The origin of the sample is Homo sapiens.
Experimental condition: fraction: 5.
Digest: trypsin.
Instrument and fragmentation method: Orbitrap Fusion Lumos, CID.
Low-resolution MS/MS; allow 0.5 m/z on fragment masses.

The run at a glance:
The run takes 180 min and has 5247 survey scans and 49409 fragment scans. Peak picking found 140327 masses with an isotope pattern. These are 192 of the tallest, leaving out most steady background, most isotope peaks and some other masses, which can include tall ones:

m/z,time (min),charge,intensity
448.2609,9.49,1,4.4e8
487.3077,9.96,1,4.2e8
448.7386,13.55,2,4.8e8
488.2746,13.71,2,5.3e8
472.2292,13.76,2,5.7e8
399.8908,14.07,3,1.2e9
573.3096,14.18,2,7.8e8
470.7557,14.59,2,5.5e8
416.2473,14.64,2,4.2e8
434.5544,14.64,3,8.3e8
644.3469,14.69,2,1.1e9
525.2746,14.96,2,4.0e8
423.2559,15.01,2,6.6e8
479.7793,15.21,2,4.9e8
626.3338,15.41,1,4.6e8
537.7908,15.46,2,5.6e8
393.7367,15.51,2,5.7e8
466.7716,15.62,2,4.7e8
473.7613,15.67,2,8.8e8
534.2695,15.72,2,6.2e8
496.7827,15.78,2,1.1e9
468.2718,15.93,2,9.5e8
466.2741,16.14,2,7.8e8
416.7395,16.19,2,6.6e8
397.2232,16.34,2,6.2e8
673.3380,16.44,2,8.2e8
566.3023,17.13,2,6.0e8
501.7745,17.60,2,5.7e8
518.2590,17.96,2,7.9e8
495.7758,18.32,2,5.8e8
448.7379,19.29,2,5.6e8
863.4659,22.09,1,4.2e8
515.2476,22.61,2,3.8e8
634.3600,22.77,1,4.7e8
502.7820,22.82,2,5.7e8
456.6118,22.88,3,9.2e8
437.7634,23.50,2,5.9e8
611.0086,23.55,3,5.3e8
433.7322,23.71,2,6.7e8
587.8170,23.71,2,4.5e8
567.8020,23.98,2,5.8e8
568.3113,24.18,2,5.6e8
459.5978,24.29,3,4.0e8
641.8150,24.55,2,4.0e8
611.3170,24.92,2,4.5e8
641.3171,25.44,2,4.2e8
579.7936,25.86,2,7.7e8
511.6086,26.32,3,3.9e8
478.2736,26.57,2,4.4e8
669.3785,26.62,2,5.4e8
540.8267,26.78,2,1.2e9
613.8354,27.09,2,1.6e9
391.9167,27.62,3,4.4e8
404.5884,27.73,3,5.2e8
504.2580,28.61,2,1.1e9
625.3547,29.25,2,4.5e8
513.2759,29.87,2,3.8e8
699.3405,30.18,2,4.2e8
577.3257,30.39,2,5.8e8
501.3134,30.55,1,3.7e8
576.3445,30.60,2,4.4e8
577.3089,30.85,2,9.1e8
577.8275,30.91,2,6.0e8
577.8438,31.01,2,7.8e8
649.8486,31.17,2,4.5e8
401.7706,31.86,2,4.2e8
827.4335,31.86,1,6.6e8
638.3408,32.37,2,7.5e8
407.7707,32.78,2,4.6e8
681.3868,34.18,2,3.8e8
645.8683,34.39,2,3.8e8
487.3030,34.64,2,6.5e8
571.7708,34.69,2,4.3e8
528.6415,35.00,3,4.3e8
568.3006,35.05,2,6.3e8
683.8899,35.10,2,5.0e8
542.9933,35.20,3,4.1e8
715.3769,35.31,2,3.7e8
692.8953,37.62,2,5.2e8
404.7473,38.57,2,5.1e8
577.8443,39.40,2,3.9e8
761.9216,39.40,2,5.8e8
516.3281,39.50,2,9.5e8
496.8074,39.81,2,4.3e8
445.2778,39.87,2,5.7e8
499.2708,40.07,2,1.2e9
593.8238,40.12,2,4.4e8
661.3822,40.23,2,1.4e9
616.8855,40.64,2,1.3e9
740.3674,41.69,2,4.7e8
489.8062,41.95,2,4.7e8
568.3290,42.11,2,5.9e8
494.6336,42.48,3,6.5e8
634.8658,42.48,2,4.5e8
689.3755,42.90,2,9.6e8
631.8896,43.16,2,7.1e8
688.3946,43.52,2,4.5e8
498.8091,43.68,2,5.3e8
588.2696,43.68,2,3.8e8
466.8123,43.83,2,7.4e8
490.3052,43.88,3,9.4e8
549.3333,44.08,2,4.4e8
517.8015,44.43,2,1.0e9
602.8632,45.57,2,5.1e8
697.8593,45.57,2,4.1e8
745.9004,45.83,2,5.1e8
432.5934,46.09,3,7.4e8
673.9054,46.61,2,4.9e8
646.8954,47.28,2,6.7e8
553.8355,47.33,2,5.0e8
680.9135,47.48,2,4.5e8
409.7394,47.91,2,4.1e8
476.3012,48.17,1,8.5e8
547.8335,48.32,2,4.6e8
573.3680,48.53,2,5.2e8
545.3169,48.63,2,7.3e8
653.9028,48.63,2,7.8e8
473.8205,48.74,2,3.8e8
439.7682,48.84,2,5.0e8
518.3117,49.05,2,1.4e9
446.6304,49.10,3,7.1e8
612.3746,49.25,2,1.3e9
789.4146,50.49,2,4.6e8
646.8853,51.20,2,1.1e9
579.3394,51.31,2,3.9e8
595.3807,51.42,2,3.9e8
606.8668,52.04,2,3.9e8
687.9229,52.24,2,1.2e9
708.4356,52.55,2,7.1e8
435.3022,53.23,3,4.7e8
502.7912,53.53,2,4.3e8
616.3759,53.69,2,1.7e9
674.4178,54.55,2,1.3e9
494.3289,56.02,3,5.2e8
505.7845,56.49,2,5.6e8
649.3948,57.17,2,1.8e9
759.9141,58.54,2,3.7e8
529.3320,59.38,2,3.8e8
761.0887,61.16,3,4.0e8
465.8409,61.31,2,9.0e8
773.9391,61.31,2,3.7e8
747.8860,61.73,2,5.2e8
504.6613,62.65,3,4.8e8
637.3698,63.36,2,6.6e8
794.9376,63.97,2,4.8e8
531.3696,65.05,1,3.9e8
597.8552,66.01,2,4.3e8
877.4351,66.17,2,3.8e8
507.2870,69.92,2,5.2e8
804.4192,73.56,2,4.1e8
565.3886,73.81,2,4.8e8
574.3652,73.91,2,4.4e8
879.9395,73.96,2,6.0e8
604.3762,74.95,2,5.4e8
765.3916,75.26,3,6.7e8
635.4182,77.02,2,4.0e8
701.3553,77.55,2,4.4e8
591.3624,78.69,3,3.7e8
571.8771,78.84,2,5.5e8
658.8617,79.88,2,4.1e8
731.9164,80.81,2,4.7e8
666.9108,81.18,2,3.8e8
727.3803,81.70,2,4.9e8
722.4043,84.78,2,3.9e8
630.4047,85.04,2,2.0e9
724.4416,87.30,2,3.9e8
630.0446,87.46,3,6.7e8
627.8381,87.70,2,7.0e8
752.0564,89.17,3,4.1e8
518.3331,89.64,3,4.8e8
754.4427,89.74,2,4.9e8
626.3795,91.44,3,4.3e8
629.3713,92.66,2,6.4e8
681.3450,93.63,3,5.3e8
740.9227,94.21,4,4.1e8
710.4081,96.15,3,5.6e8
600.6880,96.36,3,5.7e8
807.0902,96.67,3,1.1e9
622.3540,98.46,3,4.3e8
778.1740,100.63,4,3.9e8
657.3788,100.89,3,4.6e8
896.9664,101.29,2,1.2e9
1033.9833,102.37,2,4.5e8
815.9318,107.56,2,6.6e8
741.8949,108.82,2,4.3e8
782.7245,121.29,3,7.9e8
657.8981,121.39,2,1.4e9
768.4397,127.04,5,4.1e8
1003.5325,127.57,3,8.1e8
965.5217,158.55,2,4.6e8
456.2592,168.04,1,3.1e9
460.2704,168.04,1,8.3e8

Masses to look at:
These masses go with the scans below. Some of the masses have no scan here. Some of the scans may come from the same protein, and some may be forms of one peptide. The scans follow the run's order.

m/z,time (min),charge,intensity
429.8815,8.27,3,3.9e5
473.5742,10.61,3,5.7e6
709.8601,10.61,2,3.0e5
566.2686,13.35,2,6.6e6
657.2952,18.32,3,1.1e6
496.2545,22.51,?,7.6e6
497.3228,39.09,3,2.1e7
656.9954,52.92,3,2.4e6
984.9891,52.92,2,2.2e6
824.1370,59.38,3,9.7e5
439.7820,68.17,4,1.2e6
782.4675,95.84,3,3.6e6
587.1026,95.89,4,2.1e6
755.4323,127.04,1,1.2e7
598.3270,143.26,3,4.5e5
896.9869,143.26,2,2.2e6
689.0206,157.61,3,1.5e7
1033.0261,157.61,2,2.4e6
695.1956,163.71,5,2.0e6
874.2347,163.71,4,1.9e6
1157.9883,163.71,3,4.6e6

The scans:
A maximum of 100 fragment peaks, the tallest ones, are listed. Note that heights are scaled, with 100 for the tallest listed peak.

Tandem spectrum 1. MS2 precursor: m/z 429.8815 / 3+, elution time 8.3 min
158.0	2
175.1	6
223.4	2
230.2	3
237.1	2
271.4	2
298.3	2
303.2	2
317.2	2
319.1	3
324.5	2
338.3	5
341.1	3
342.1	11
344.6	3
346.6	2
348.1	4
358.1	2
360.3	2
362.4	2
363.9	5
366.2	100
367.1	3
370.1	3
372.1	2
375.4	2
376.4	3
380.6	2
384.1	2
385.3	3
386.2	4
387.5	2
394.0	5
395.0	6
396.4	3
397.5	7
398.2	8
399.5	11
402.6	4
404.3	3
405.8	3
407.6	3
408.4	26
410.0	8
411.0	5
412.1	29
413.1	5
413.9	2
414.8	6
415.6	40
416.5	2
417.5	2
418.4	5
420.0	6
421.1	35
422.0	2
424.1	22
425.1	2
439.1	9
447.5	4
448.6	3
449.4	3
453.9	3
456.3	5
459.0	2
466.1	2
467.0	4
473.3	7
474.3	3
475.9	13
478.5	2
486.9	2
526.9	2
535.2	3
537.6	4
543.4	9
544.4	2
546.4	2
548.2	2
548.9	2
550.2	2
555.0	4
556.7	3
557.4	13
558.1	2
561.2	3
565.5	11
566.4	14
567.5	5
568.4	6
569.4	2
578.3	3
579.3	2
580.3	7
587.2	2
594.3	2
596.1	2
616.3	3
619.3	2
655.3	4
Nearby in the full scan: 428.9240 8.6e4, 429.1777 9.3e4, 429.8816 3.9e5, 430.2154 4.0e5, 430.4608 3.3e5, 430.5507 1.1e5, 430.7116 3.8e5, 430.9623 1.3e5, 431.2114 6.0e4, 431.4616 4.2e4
Annotated peaks: y1 (175.1); y3 (439.1); y5 (655.3); y6^2 (408.4); b1 (386.2); b2 (473.3); b6^2 (475.9); b7^2 (557.4); precursor-H2O^3 (424.1); b2 13C (474.3)
Top candidate: (tmt)-RSC(cam)SETYR
How sure: confident

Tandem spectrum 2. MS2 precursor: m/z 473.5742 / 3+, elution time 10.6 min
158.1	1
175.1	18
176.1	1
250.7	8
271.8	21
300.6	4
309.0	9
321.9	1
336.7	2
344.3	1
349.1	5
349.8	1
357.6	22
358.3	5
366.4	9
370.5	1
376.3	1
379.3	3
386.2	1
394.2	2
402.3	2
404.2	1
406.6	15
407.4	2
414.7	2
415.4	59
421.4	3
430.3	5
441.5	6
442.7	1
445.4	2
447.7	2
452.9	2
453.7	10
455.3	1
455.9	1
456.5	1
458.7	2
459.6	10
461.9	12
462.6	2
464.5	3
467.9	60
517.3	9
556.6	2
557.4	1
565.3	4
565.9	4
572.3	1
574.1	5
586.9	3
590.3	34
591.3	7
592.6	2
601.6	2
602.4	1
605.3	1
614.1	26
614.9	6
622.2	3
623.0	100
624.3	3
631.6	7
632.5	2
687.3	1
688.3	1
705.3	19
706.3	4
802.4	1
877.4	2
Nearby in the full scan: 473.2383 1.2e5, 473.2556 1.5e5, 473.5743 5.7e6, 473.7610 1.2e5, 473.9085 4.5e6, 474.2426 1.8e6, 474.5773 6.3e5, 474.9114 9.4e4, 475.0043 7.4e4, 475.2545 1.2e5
Annotated peaks: y1 (175.1); y4 (590.3); y5 (705.3); y8^2 (517.3); b2^2 (271.8); b4^2 (357.6); b5^2 (415.4); b7^2 (565.3); b8^2 (623.0); b8-H2O^2 (614.1); b5-H2O^2 or b5-NH3^2 (406.6); precursor-H2O^3 (467.9); y4 13C (591.3); y5 13C (706.3)
Top candidate: (tmt)-RRGDDWNDR
How sure: confident

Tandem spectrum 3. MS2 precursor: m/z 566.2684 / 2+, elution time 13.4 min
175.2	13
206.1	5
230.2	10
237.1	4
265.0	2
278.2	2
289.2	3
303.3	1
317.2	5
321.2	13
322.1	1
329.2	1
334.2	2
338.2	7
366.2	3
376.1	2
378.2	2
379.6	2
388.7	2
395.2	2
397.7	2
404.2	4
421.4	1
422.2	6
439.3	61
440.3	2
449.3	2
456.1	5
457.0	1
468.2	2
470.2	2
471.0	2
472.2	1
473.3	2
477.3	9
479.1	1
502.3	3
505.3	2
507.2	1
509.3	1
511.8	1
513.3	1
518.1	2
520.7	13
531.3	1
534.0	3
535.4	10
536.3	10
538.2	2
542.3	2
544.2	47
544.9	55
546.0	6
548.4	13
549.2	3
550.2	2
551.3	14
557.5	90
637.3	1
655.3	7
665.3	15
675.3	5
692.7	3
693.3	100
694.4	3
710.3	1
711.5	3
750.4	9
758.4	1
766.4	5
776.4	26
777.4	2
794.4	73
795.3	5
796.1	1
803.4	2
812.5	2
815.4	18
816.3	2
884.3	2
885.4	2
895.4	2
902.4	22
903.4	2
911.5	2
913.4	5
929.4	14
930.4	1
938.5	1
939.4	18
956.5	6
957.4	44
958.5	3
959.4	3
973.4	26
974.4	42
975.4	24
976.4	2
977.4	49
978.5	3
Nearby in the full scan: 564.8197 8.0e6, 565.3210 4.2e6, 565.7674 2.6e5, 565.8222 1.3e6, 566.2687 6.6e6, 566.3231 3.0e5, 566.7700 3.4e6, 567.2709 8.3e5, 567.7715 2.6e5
Compared with scan 1, this peptide measures about 156.10 Da lighter. The peaks in common include that scan's y1, y3 and y5. Moved by the same mass: that scan's b2 to 317.2 (b1 here).
Annotated peaks: y1 (175.2); y2 (338.2); y3 (439.3); y5 (655.3); y6 (815.4); b1 (317.2); b2 (477.3); b4 (693.3); b5 (794.4); b6 (957.4); y2-NH3 (321.2); y3-NH3 (422.2); y4-NH3 (551.3); b4-H2O (675.3); b5-H2O (776.4); b6-H2O (939.4); a1 (289.2); a2 (449.3); a3 (536.3); a4 (665.3); a5 (766.4); a6 (929.4); precursor-H2O^2 (557.5); y3 13C (440.3); b4 13C (694.4); b5-H2O 13C (777.4); b5 13C (795.3); y6 13C (816.3); b6 13C (958.5)
Top candidate: (tmt)-SC(cam)SETYR
How sure: probable

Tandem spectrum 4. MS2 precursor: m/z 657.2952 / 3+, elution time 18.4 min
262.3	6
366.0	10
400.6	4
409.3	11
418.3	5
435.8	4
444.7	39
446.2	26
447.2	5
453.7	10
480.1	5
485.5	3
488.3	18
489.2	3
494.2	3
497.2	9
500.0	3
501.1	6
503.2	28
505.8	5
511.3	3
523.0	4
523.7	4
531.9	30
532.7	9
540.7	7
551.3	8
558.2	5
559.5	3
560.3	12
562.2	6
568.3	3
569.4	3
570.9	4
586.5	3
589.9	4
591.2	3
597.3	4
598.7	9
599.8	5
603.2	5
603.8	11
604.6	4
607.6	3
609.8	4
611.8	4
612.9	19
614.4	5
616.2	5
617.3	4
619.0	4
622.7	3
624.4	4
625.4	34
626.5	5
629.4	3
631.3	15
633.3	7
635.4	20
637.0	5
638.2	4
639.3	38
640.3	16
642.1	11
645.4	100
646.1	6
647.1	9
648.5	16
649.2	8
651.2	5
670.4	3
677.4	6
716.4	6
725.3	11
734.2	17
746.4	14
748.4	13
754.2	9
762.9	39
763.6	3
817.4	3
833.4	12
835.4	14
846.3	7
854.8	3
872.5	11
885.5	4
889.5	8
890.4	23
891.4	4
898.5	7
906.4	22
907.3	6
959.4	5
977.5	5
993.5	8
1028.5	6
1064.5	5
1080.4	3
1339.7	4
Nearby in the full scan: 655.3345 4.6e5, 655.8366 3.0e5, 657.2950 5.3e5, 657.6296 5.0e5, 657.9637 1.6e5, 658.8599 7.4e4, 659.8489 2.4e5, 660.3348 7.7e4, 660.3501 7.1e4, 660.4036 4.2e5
Annotated peaks: y2 (262.3); y5 (503.2); y6 (631.3); y7 (746.4); y8 (833.4); y9 (890.4); y10 (977.5); y11 (1064.5); y11^2 (532.7); y12^2 (568.3); y13^2 (611.8); y14^2 (647.1); b4 (677.4); b5 (748.4); b6 (835.4); b7 (906.4); b7^2 (453.7); b8 (993.5); b8^2 (497.2); b9 (1080.4); b9^2 (540.7); b11^2 (612.9); b12 (1339.7); b13^2 (734.2); b14^2 (762.9); b6-H2O (817.4); b9-H2O^2 (531.9); b13-H2O^2 (725.3); y4 or y9^2 (446.2); b17-H2O^2 or b7-NH3 (889.5); y9 13C (891.4); b7 13C (907.3)
Top candidate: (tmt)-MSDNASASSGSDQGPSSR
How sure: confident

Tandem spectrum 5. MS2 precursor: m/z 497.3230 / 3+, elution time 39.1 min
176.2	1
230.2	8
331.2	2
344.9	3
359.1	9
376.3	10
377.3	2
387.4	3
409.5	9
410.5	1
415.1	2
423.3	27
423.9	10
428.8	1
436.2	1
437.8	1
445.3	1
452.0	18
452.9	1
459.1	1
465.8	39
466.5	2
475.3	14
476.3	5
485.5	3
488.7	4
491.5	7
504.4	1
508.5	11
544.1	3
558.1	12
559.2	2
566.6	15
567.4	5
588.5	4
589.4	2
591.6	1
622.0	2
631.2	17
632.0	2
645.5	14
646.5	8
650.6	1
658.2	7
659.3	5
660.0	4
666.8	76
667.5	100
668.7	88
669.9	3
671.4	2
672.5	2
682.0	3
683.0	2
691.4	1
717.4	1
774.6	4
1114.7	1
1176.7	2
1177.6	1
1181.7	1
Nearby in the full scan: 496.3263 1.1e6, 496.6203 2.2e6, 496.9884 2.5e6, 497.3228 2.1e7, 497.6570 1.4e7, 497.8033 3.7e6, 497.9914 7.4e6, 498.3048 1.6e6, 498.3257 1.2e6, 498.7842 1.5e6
Annotated peaks: y1 (376.3); y2 (475.3); y3 (588.5); y4 (645.5); y5 (774.6); y6^2 (566.6); b3^2 (423.3); b4^2 (452.0); b5^2 (508.5); b6 (1114.7); b6^2 (558.1); a1 (331.2); b1 or b2^2 (359.1); precursor-H2O^3 (491.5); y1 13C (377.3); y2 13C (476.3); y3 13C (589.4)
Top candidate: (tmt)-EK(tmt)EGIVK(tmt)
How sure: confident

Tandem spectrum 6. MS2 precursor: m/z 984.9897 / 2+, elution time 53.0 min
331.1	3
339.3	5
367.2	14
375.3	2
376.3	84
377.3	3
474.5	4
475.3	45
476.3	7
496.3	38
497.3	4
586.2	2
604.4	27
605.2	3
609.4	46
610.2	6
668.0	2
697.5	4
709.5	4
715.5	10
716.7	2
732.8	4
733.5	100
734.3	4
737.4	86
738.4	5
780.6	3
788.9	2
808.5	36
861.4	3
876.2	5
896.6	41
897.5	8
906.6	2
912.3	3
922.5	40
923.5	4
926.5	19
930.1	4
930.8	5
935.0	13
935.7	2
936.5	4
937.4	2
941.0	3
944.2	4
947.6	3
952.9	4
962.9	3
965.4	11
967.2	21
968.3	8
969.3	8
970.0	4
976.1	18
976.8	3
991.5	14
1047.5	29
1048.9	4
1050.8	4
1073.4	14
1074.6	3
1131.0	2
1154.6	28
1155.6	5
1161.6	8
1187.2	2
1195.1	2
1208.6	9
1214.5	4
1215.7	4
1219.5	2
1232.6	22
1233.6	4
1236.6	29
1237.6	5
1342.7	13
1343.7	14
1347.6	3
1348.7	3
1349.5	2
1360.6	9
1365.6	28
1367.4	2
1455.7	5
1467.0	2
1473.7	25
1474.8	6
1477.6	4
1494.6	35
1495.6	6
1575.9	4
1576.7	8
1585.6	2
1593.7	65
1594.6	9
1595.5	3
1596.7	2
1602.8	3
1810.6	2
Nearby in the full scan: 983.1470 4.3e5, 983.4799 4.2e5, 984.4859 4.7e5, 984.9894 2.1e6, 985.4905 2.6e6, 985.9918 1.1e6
Annotated peaks: y1 (376.3); y2 (475.3); y3 (604.4); y4 (733.5); y5 (896.6); y6 (1047.5); y7 (1161.6); y8 (1232.6); y9 (1360.6); y10 (1473.7); y11 (1602.8); b1 (367.2); b2 (496.3); b3 (609.4); b4 (737.4); b5 (808.5); b6 (922.5); b7 (1073.4); b8 (1236.6); b9 (1365.6); b10 (1494.6); b11 (1593.7); y4-H2O (715.5); y9-H2O (1342.7); y9-NH3 (1343.7); y10-H2O (1455.7); b8-NH3 (1219.5); b9-H2O (1347.6); b10-NH3 (1477.6); b11-NH3 (1576.7); a1 (339.3); a4 (709.5); a8 (1208.6); precursor-H2O^2 (976.1); y1 13C (377.3); y2 13C (476.3); b2 13C (497.3); b3 13C (610.2); b4 13C (738.4); y5 13C (897.5); b6 13C (923.5); b7 13C (1074.6); y8 13C (1233.6); b8 13C (1237.6); y10 13C (1474.8); b10 13C (1495.6); b11 13C (1594.6)
Top candidate: (tmt)-HELQANC(triox)YEEVK(tmt)
How sure: probable

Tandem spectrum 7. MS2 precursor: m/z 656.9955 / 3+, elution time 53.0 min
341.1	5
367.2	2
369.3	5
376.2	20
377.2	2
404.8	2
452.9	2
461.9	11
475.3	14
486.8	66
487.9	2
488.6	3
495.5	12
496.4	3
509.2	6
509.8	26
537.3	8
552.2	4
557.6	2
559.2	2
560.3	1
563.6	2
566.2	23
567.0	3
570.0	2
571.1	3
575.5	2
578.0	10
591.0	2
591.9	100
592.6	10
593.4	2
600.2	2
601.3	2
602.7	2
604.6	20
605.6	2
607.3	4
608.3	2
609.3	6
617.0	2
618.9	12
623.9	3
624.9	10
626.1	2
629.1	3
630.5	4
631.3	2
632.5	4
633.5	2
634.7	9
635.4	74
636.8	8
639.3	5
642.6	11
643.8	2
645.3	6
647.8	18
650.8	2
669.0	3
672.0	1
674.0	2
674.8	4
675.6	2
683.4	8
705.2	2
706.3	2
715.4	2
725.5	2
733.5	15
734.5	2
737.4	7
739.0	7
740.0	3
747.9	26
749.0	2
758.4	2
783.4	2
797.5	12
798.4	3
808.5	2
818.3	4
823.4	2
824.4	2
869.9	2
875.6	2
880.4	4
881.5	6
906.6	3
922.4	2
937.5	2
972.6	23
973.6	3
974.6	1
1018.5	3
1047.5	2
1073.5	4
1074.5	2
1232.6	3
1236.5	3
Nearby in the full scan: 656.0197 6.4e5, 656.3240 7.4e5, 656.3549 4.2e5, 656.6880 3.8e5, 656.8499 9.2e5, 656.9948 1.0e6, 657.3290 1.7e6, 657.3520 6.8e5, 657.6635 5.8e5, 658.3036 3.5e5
The same neutral mass as scan 6, in a different charge state and at about the same time. Shared peaks include scan 6's b7, b8, y1, y2, y3, y4, y6 and y8.
Annotated peaks: y1 (376.2); y2 (475.3); y3 (604.6); y4 (733.5); y6 (1047.5); y8 (1232.6); y8^2 (617.0); b3 (609.3); b6^2 (461.9); b7 (1073.5); b7^2 (537.3); b8 (1236.5); b8^2 (618.9); b9^2 (683.4); b10^2 (747.9); b11^2 (797.5); y1 13C (377.2); y3 13C (605.6); y4 13C (734.5); b7 13C (1074.5)
Top candidate: (tmt)-HELQANC(triox)YEEVK(tmt)
How sure: probable

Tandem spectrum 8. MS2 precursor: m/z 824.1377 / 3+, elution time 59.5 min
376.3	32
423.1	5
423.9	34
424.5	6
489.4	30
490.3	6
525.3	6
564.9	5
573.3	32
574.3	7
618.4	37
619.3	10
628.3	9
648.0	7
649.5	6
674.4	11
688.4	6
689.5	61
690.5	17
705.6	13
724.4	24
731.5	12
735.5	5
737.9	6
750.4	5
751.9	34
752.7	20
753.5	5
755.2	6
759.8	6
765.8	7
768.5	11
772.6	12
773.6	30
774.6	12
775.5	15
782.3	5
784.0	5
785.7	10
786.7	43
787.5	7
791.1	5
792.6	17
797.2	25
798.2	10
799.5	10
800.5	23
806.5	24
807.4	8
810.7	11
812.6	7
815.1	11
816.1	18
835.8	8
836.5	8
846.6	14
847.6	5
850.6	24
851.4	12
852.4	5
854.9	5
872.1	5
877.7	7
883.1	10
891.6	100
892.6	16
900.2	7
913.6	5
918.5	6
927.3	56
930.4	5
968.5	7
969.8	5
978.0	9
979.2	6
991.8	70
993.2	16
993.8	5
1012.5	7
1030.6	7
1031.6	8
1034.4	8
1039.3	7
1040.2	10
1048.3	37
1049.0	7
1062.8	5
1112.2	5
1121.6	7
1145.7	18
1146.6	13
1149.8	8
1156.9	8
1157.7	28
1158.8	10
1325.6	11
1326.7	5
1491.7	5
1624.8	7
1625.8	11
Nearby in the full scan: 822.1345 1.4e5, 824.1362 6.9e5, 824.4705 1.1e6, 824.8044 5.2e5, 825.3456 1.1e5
Annotated peaks: y1 (376.3); y2 (489.4); y3 (618.4); y4 (689.5); y6 (968.5); y7 (1325.6); y10 (1624.8); b2 (674.4); b3 (731.5); b4 (846.6); b4^2 (423.9); b6 (1030.6); b7 (1145.7); b7^2 (573.3); b8^2 (751.9); b10^2 (891.6); b11^2 (927.3); b12^2 (991.8); b13^2 (1048.3); y5-H2O (799.5); y5-NH3 (800.5); y9-H2O^2 (768.5); y2 13C (490.3); y3 13C (619.3); y4 13C (690.5); b4 13C (847.6); b7 13C (1146.6); y7 13C (1326.7)
Top candidate: (tmt)-SK(tmt)GDALDK(tmt)C(triox)QAELK(tmt)
How sure: probable

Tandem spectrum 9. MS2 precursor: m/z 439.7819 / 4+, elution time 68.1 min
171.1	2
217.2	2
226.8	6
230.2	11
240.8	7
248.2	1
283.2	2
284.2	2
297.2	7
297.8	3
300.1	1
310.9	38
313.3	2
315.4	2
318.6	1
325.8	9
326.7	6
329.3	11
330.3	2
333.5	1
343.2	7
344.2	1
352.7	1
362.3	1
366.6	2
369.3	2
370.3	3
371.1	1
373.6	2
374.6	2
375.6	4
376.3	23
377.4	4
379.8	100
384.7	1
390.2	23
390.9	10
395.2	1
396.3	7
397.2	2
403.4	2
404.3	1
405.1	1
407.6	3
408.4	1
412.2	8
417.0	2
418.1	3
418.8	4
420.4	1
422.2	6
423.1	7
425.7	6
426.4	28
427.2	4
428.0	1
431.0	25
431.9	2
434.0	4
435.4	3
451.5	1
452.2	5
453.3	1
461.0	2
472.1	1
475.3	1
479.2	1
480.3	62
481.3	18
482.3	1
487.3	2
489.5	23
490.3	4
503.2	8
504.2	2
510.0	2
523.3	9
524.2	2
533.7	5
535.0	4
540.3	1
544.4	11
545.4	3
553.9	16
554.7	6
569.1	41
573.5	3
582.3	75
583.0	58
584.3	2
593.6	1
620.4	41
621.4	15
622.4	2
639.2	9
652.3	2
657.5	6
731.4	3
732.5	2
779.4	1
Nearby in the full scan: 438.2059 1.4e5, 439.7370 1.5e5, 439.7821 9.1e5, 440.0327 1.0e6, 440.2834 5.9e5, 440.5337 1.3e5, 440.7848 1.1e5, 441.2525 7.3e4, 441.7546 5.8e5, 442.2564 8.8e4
Annotated peaks: y1 (376.3); y2 (523.3); y3 (620.4); y3^2 (310.9); y4^2 (489.5); y5^2 (553.9); y6^2 (582.3); y7^2 (639.2); y7^3 (426.4); b1 (343.2); b2 (480.3); b4^2 (325.8); b5^2 (390.2); b6^2 (569.1); b6^3 (379.8); b7^3 (412.2); a1 (315.4); y1 13C (377.4); b2 13C (481.3); y2 13C (524.2); y3 13C (621.4)
Top candidate: (tmt)-LHIGEK(tmt)PFK(tmt)
How sure: possible
Alternatives: (tmt)-IHIGEK(tmt)PFK(tmt), possible
The sequence fits with Ile and with Leu.

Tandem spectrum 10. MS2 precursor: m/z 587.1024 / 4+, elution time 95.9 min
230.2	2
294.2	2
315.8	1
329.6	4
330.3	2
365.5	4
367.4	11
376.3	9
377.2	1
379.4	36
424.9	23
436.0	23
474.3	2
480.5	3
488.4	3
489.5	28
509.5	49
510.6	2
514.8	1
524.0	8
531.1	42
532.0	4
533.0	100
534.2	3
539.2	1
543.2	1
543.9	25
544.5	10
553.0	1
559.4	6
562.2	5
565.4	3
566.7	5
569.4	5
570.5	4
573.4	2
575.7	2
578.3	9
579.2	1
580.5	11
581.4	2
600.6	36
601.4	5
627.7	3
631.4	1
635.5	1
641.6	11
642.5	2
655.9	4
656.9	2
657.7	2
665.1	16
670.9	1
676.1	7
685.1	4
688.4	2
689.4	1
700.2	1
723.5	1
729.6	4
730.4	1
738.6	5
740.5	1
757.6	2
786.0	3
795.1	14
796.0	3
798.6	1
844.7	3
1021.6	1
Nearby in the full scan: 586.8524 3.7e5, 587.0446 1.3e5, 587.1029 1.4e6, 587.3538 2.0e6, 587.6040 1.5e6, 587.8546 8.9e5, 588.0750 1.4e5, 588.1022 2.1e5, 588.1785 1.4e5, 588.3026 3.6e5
Annotated peaks: y1 (376.3); y2^2 (367.4); y3^2 (424.9); y4^2 (489.5); y5^2 (533.0); y7^2 (665.1); y8^2 (738.6); y9^2 (795.1); y10^2 (844.7); b3 (757.6); b3^2 (379.4); b4^2 (436.0); b5^2 (509.5); b7^2 (641.6); b8^2 (685.1); y6-H2O^2 (580.5); a1 (559.4); y1 13C (377.2)
Top candidate: (tmt)-K(tmt)AVLFC(triox)LSEDK(tmt)K(tmt)
How sure: probable

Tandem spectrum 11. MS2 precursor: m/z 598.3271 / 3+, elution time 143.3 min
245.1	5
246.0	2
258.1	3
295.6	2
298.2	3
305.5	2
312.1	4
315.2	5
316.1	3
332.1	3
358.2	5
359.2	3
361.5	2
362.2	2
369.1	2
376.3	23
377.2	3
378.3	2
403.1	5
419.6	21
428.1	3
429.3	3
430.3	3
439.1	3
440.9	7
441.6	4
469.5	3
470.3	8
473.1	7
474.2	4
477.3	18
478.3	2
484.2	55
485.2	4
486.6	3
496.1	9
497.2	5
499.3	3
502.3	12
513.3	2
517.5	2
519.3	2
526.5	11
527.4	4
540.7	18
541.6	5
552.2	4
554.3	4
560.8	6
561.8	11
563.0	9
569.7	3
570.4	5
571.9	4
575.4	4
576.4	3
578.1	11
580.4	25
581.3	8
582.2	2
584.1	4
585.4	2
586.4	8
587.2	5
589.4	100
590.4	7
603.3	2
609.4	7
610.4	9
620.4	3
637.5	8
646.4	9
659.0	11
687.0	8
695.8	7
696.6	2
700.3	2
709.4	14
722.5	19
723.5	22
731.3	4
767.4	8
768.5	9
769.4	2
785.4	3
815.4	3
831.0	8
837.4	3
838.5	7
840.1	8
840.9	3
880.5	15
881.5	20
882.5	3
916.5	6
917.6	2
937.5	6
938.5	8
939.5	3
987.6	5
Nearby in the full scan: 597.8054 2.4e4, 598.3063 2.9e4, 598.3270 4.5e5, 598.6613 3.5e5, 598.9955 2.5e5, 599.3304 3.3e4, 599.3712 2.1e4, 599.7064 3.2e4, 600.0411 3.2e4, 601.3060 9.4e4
Annotated peaks: y1 (376.3); y2 (477.3); y4 (723.5); y5 (838.5); y5^2 (419.6); b9^2 (659.0); y6-H2O^2 (484.2); b4 or b10^2 (709.4)
Top candidate: (tmt)-FQGM(ox)VFDFVTK(tmt)
How sure: confident

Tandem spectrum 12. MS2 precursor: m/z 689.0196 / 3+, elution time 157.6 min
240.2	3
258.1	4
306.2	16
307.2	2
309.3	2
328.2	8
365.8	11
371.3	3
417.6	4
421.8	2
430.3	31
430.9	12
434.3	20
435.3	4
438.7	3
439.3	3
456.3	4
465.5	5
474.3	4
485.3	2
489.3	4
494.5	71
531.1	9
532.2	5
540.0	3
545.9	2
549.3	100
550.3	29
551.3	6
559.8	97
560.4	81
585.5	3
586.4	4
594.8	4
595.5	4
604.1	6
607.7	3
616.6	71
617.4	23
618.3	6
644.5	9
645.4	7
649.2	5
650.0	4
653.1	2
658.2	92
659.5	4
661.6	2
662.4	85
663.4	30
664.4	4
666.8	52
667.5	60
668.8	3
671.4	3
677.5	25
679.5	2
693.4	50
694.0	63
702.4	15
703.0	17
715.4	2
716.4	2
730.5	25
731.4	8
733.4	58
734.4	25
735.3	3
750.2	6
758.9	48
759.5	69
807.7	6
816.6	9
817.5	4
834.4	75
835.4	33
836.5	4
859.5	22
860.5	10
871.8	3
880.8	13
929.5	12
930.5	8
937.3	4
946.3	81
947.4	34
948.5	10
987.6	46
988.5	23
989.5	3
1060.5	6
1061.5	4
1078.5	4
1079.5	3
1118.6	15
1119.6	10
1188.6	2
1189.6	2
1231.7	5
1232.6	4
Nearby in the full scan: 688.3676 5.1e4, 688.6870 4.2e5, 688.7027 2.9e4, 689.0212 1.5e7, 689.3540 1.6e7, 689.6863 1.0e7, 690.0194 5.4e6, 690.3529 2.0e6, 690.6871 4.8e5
Annotated peaks: y2 (306.2); y3 (434.3); y4 (549.3); y5 (662.4); y6 (733.4); y7 (834.4); y8^2 (474.3); y9 (1078.5); y9^2 (540.0); b2 (489.3); b4 (730.5); b4^2 (365.8); b5 (859.5); b6 (987.6); b7 (1118.6); b7^2 (559.8); b8 (1231.7); b8^2 (616.6); b9^2 (666.8); b10^2 (702.4); b11^2 (758.9); b12^2 (816.6); b13^2 (880.8); b14^2 (946.3); y5-H2O (644.5); y8-H2O (929.5); b9-H2O^2 (658.2); b10-H2O^2 (693.4); y3 13C (435.3); y4 13C (550.3); y5 13C (663.4); b4 13C (731.4); y6 13C (734.4); y7 13C (835.4); b5 13C (860.5); b6 13C (988.5); y9 13C (1079.5); b7 13C (1119.6); b8 13C (1232.6)
Top candidate: (tmt)-MQQLEQMLTALDQMR
How sure: confident

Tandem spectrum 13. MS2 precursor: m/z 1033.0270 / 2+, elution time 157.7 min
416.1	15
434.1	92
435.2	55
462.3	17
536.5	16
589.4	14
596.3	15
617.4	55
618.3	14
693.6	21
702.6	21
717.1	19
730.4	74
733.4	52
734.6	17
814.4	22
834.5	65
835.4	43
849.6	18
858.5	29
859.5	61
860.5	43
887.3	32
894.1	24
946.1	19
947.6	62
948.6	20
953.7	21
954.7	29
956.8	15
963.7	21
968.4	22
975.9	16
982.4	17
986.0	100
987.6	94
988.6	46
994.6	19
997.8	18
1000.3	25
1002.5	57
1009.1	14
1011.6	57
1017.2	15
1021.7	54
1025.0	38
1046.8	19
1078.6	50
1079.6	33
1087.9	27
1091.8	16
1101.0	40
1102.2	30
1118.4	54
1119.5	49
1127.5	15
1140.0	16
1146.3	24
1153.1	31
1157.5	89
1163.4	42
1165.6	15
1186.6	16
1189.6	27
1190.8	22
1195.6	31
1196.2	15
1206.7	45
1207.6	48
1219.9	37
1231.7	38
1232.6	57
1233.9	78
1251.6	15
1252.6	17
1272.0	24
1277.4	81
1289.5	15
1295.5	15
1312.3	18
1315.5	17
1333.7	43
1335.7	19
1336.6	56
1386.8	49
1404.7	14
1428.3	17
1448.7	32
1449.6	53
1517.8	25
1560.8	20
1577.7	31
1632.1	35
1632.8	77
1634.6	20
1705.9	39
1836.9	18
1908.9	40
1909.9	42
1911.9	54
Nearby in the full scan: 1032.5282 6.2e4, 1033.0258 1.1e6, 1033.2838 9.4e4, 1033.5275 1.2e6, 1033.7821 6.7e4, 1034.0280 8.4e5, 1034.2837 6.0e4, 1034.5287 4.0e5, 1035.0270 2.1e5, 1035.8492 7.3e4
The same neutral mass as scan 12, at another charge and at about the same time. The peaks in common include that scan's b4, b5, b6, b8, y3, y6, y7 and y9.
Annotated peaks: y3 (434.1); y6 (733.4); y7 (834.5); y8 (947.6); y9 (1078.6); y10 (1206.7); y11 (1335.7); y12 (1448.7); b3 (617.4); b4 (730.4); b5 (859.5); b6 (987.6); b8 (1231.7); y10-NH3 (1189.6); a3 (589.4); b3 13C (618.3); y6 13C (734.6); y7 13C (835.4); b5 13C (860.5); y8 13C (948.6); b6 13C (988.6); y9 13C (1079.6)
Top candidate: (tmt)-MQQLEQMLTALDQMR
How sure: confident

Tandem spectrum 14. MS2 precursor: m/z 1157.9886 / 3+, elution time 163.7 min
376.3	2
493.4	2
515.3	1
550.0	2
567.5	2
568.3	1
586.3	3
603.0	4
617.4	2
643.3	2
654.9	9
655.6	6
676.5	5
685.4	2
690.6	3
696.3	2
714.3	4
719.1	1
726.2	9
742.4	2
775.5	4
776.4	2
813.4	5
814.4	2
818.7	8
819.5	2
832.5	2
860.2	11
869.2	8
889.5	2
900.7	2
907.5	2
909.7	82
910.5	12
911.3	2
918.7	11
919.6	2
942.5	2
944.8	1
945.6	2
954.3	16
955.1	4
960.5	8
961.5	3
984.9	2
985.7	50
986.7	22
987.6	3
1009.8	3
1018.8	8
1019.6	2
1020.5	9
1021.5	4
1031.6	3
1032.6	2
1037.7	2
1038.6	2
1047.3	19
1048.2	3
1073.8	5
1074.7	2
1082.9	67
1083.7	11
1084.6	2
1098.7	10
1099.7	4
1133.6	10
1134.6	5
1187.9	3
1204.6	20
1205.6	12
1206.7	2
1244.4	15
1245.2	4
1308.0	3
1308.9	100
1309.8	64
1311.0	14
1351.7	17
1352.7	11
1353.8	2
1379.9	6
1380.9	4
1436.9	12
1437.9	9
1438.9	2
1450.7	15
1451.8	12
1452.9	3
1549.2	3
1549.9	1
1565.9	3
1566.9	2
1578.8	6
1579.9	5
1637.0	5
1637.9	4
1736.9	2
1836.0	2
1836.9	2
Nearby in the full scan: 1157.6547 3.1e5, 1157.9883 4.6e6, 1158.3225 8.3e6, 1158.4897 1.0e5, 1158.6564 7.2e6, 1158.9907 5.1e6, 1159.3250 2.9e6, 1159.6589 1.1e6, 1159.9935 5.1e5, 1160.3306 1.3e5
Annotated peaks: y1 (376.3); y3 (617.4); y5 (775.5); y7 (985.7); y8 (1098.7); y10 (1308.9); y10^2 (654.9); y11 (1379.9); y11^2 (690.6); y12 (1436.9); y13 (1565.9); y14 (1637.0); b5 (907.5); b6 (1020.5); b7 (1133.6); b8 (1204.6); b9 (1351.7); b10 (1450.7); b10^2 (726.2); b11 (1578.8); b13 (1736.9); b14 (1836.0); b14^2 (918.7); b15^2 (954.3); b17^2 (1047.3); b18^2 (1082.9); b20^2 (1187.9); b21^2 (1244.4); b5-H2O (889.5); b14-H2O^2 (909.7); y5 13C (776.4); y7 13C (986.7); b6 13C (1021.5); y8 13C (1099.7); b8 13C (1205.6); y10 13C (1309.8); b9 13C (1352.7); y11 13C (1380.9); y12 13C (1437.9); b10 13C (1451.8); y13 13C (1566.9); b11 13C (1579.9); y14 13C (1637.9); b14 13C (1836.9)
Top candidate: (tmt)-EQYEQILAFVQGTVAEGAPIIPISAQLK(tmt)
How sure: confident

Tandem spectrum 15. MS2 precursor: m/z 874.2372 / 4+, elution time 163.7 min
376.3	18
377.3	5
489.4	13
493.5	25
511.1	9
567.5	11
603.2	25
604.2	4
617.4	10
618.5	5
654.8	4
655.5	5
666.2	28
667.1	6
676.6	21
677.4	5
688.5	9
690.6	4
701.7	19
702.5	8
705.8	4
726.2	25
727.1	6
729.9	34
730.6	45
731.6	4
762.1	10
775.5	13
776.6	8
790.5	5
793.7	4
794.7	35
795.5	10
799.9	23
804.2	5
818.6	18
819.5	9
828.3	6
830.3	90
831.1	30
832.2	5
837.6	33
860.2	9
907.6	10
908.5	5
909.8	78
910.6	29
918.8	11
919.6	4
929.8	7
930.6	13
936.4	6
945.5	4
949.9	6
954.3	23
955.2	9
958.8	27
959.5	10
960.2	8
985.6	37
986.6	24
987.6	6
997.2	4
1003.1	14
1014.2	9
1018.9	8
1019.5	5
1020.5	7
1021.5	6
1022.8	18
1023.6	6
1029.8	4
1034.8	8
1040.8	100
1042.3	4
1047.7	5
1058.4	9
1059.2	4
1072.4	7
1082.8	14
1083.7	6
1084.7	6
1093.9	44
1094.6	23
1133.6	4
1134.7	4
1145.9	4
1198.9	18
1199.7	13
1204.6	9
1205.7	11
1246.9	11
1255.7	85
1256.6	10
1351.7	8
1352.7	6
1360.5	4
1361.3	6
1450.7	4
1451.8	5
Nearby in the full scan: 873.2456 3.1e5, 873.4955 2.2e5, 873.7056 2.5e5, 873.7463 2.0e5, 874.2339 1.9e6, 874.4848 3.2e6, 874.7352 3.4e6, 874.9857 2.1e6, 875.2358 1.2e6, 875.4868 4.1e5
Against scan 14, this peptide measures about 21.98 Da heavier. Shared peaks include scan 14's b9, b10, b14^2, b15^2, y1, y3, y5 and y7. Moved by the same mass, divided by the ion's charge: that scan's b17^2 to 1058.4, b18^2 to 1093.9, b20^2 to 1198.9.
Annotated peaks: y1 (376.3); y2 (489.4); y3 (617.4); y4 (688.5); y5 (775.5); y7 (985.6); y7^2 (493.5); y13^2 (794.7); y14^2 (830.3); y17^2 (958.8); y18^2 (1022.8); y19^2 (1072.4); y20^2 (1145.9); b5 (907.6); b7 (1133.6); b7^2 (567.5); b8 (1204.6); b9 (1351.7); b10 (1450.7); b14^2 (918.8); b15^2 (954.3); b17^2 (1058.4); b18^2 (1093.9); b20^2 (1198.9); b23^2 (1360.5); b14-H2O^2 (909.8); y1 13C (377.3); y3 13C (618.5); y5 13C (776.6); b5 13C (908.5); y7 13C (986.6); b7 13C (1134.7); b9 13C (1352.7); b10 13C (1451.8)
Top candidate: (tmt)-EQYEQILAFVQGTVAEGAPIIPISAQLK(tmt), carrying a sodium ion in place of a proton (+21.982 Da) at an undetermined site
How sure: probable

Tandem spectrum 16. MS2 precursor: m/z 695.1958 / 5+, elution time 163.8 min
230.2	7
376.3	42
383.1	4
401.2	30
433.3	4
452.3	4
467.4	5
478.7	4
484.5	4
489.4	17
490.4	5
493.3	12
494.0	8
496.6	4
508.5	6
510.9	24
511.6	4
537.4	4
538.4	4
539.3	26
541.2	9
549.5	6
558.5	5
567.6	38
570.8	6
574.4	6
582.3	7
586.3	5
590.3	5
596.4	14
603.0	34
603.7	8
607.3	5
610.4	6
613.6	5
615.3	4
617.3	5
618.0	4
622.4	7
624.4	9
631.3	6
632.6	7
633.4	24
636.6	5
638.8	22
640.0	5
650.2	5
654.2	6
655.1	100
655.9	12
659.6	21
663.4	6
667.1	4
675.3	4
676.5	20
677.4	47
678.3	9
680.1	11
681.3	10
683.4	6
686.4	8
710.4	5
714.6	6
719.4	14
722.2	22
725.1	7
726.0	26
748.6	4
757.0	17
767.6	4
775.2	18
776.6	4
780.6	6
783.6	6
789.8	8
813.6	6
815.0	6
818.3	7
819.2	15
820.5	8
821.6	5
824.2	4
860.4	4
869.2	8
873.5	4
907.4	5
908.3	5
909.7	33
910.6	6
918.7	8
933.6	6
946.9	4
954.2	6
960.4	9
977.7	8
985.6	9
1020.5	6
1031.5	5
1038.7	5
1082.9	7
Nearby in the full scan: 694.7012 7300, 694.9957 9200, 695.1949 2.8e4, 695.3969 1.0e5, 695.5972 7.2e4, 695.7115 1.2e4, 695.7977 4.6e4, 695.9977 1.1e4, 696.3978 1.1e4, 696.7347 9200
Same neutral mass as scan 14, in a different charge state and at about the same time. Shared peaks include scan 14's b5, b6, b10^2, b14^2, y1, y7 and y10^2.
Annotated peaks: y1 (376.3); y2 (489.4); y7 (985.6); y7^2 (493.3); y10^2 (655.1); y14^2 (819.2); b3 (650.2); b5 (907.4); b6 (1020.5); b6^2 (510.9); b7^2 (567.6); b8^2 (603.0); b9^2 (676.5); b10^2 (726.0); b14^2 (918.7); b14-H2O^2 (909.7); y2 13C (490.4)
Top candidate: (tmt)-EQYEQILAFVQGTVAEGAPIIPISAQLK(tmt)
How sure: confident

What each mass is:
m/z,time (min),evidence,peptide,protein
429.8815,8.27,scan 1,(tmt)-RSC(cam)SETYR,SIPA1L1
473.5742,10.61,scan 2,(tmt)-RRGDDWNDR,SRRT
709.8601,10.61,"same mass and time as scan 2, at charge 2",(tmt)-RRGDDWNDR,SRRT
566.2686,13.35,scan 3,(tmt)-SC(cam)SETYR,SIPA1L1
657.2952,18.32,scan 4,(tmt)-MSDNASASSGSDQGPSSR,TUBGCP5
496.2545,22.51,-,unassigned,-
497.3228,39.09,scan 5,(tmt)-EK(tmt)EGIVK(tmt),SUPT16H
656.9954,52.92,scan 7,(tmt)-HELQANC(triox)YEEVK(tmt),CFL1
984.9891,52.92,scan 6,(tmt)-HELQANC(triox)YEEVK(tmt),CFL1
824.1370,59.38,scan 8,(tmt)-SK(tmt)GDALDK(tmt)C(triox)QAELK(tmt),BAIAP2
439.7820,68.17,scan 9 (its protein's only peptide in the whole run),(tmt)-LHIGEK(tmt)PFK(tmt) (I or L uncertain),ZNF214 (or a close relative) (rests on one peptide)
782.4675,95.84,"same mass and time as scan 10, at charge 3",(tmt)-K(tmt)AVLFC(triox)LSEDK(tmt)K(tmt),CFL1
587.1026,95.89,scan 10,(tmt)-K(tmt)AVLFC(triox)LSEDK(tmt)K(tmt),CFL1
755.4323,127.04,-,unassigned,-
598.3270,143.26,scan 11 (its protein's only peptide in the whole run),(tmt)-FQGM(ox)VFDFVTK(tmt),SCN2A (rests on one peptide)
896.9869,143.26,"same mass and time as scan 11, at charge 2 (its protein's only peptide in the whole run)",(tmt)-FQGM(ox)VFDFVTK(tmt),SCN2A (rests on one peptide)
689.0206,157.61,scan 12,(tmt)-MQQLEQMLTALDQMR,STAT3
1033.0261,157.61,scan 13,(tmt)-MQQLEQMLTALDQMR,STAT3
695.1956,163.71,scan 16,(tmt)-EQYEQILAFVQGTVAEGAPIIPISAQLK(tmt),EIF2S3B (or a close relative)
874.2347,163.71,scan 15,"(tmt)-EQYEQILAFVQGTVAEGAPIIPISAQLK(tmt) and a sodium ion in place of a proton (+21.982 Da), position not fixed by the fragments",EIF2S3B (or a close relative)
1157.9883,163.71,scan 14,(tmt)-EQYEQILAFVQGTVAEGAPIIPISAQLK(tmt),EIF2S3B (or a close relative)

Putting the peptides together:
- Scans 1 and 3: 2 peptides of Signal-induced proliferation-associated 1-like protein 1 (SIPA1L1, O43166). These scans cover residues 1035-1042 of its 1804 residues.
- Scans 6, 7 and 10: 2 peptides of Cofilin-1 (CFL1, P23528). These scans cover residues 34-45 and 133-144 of its 166 residues.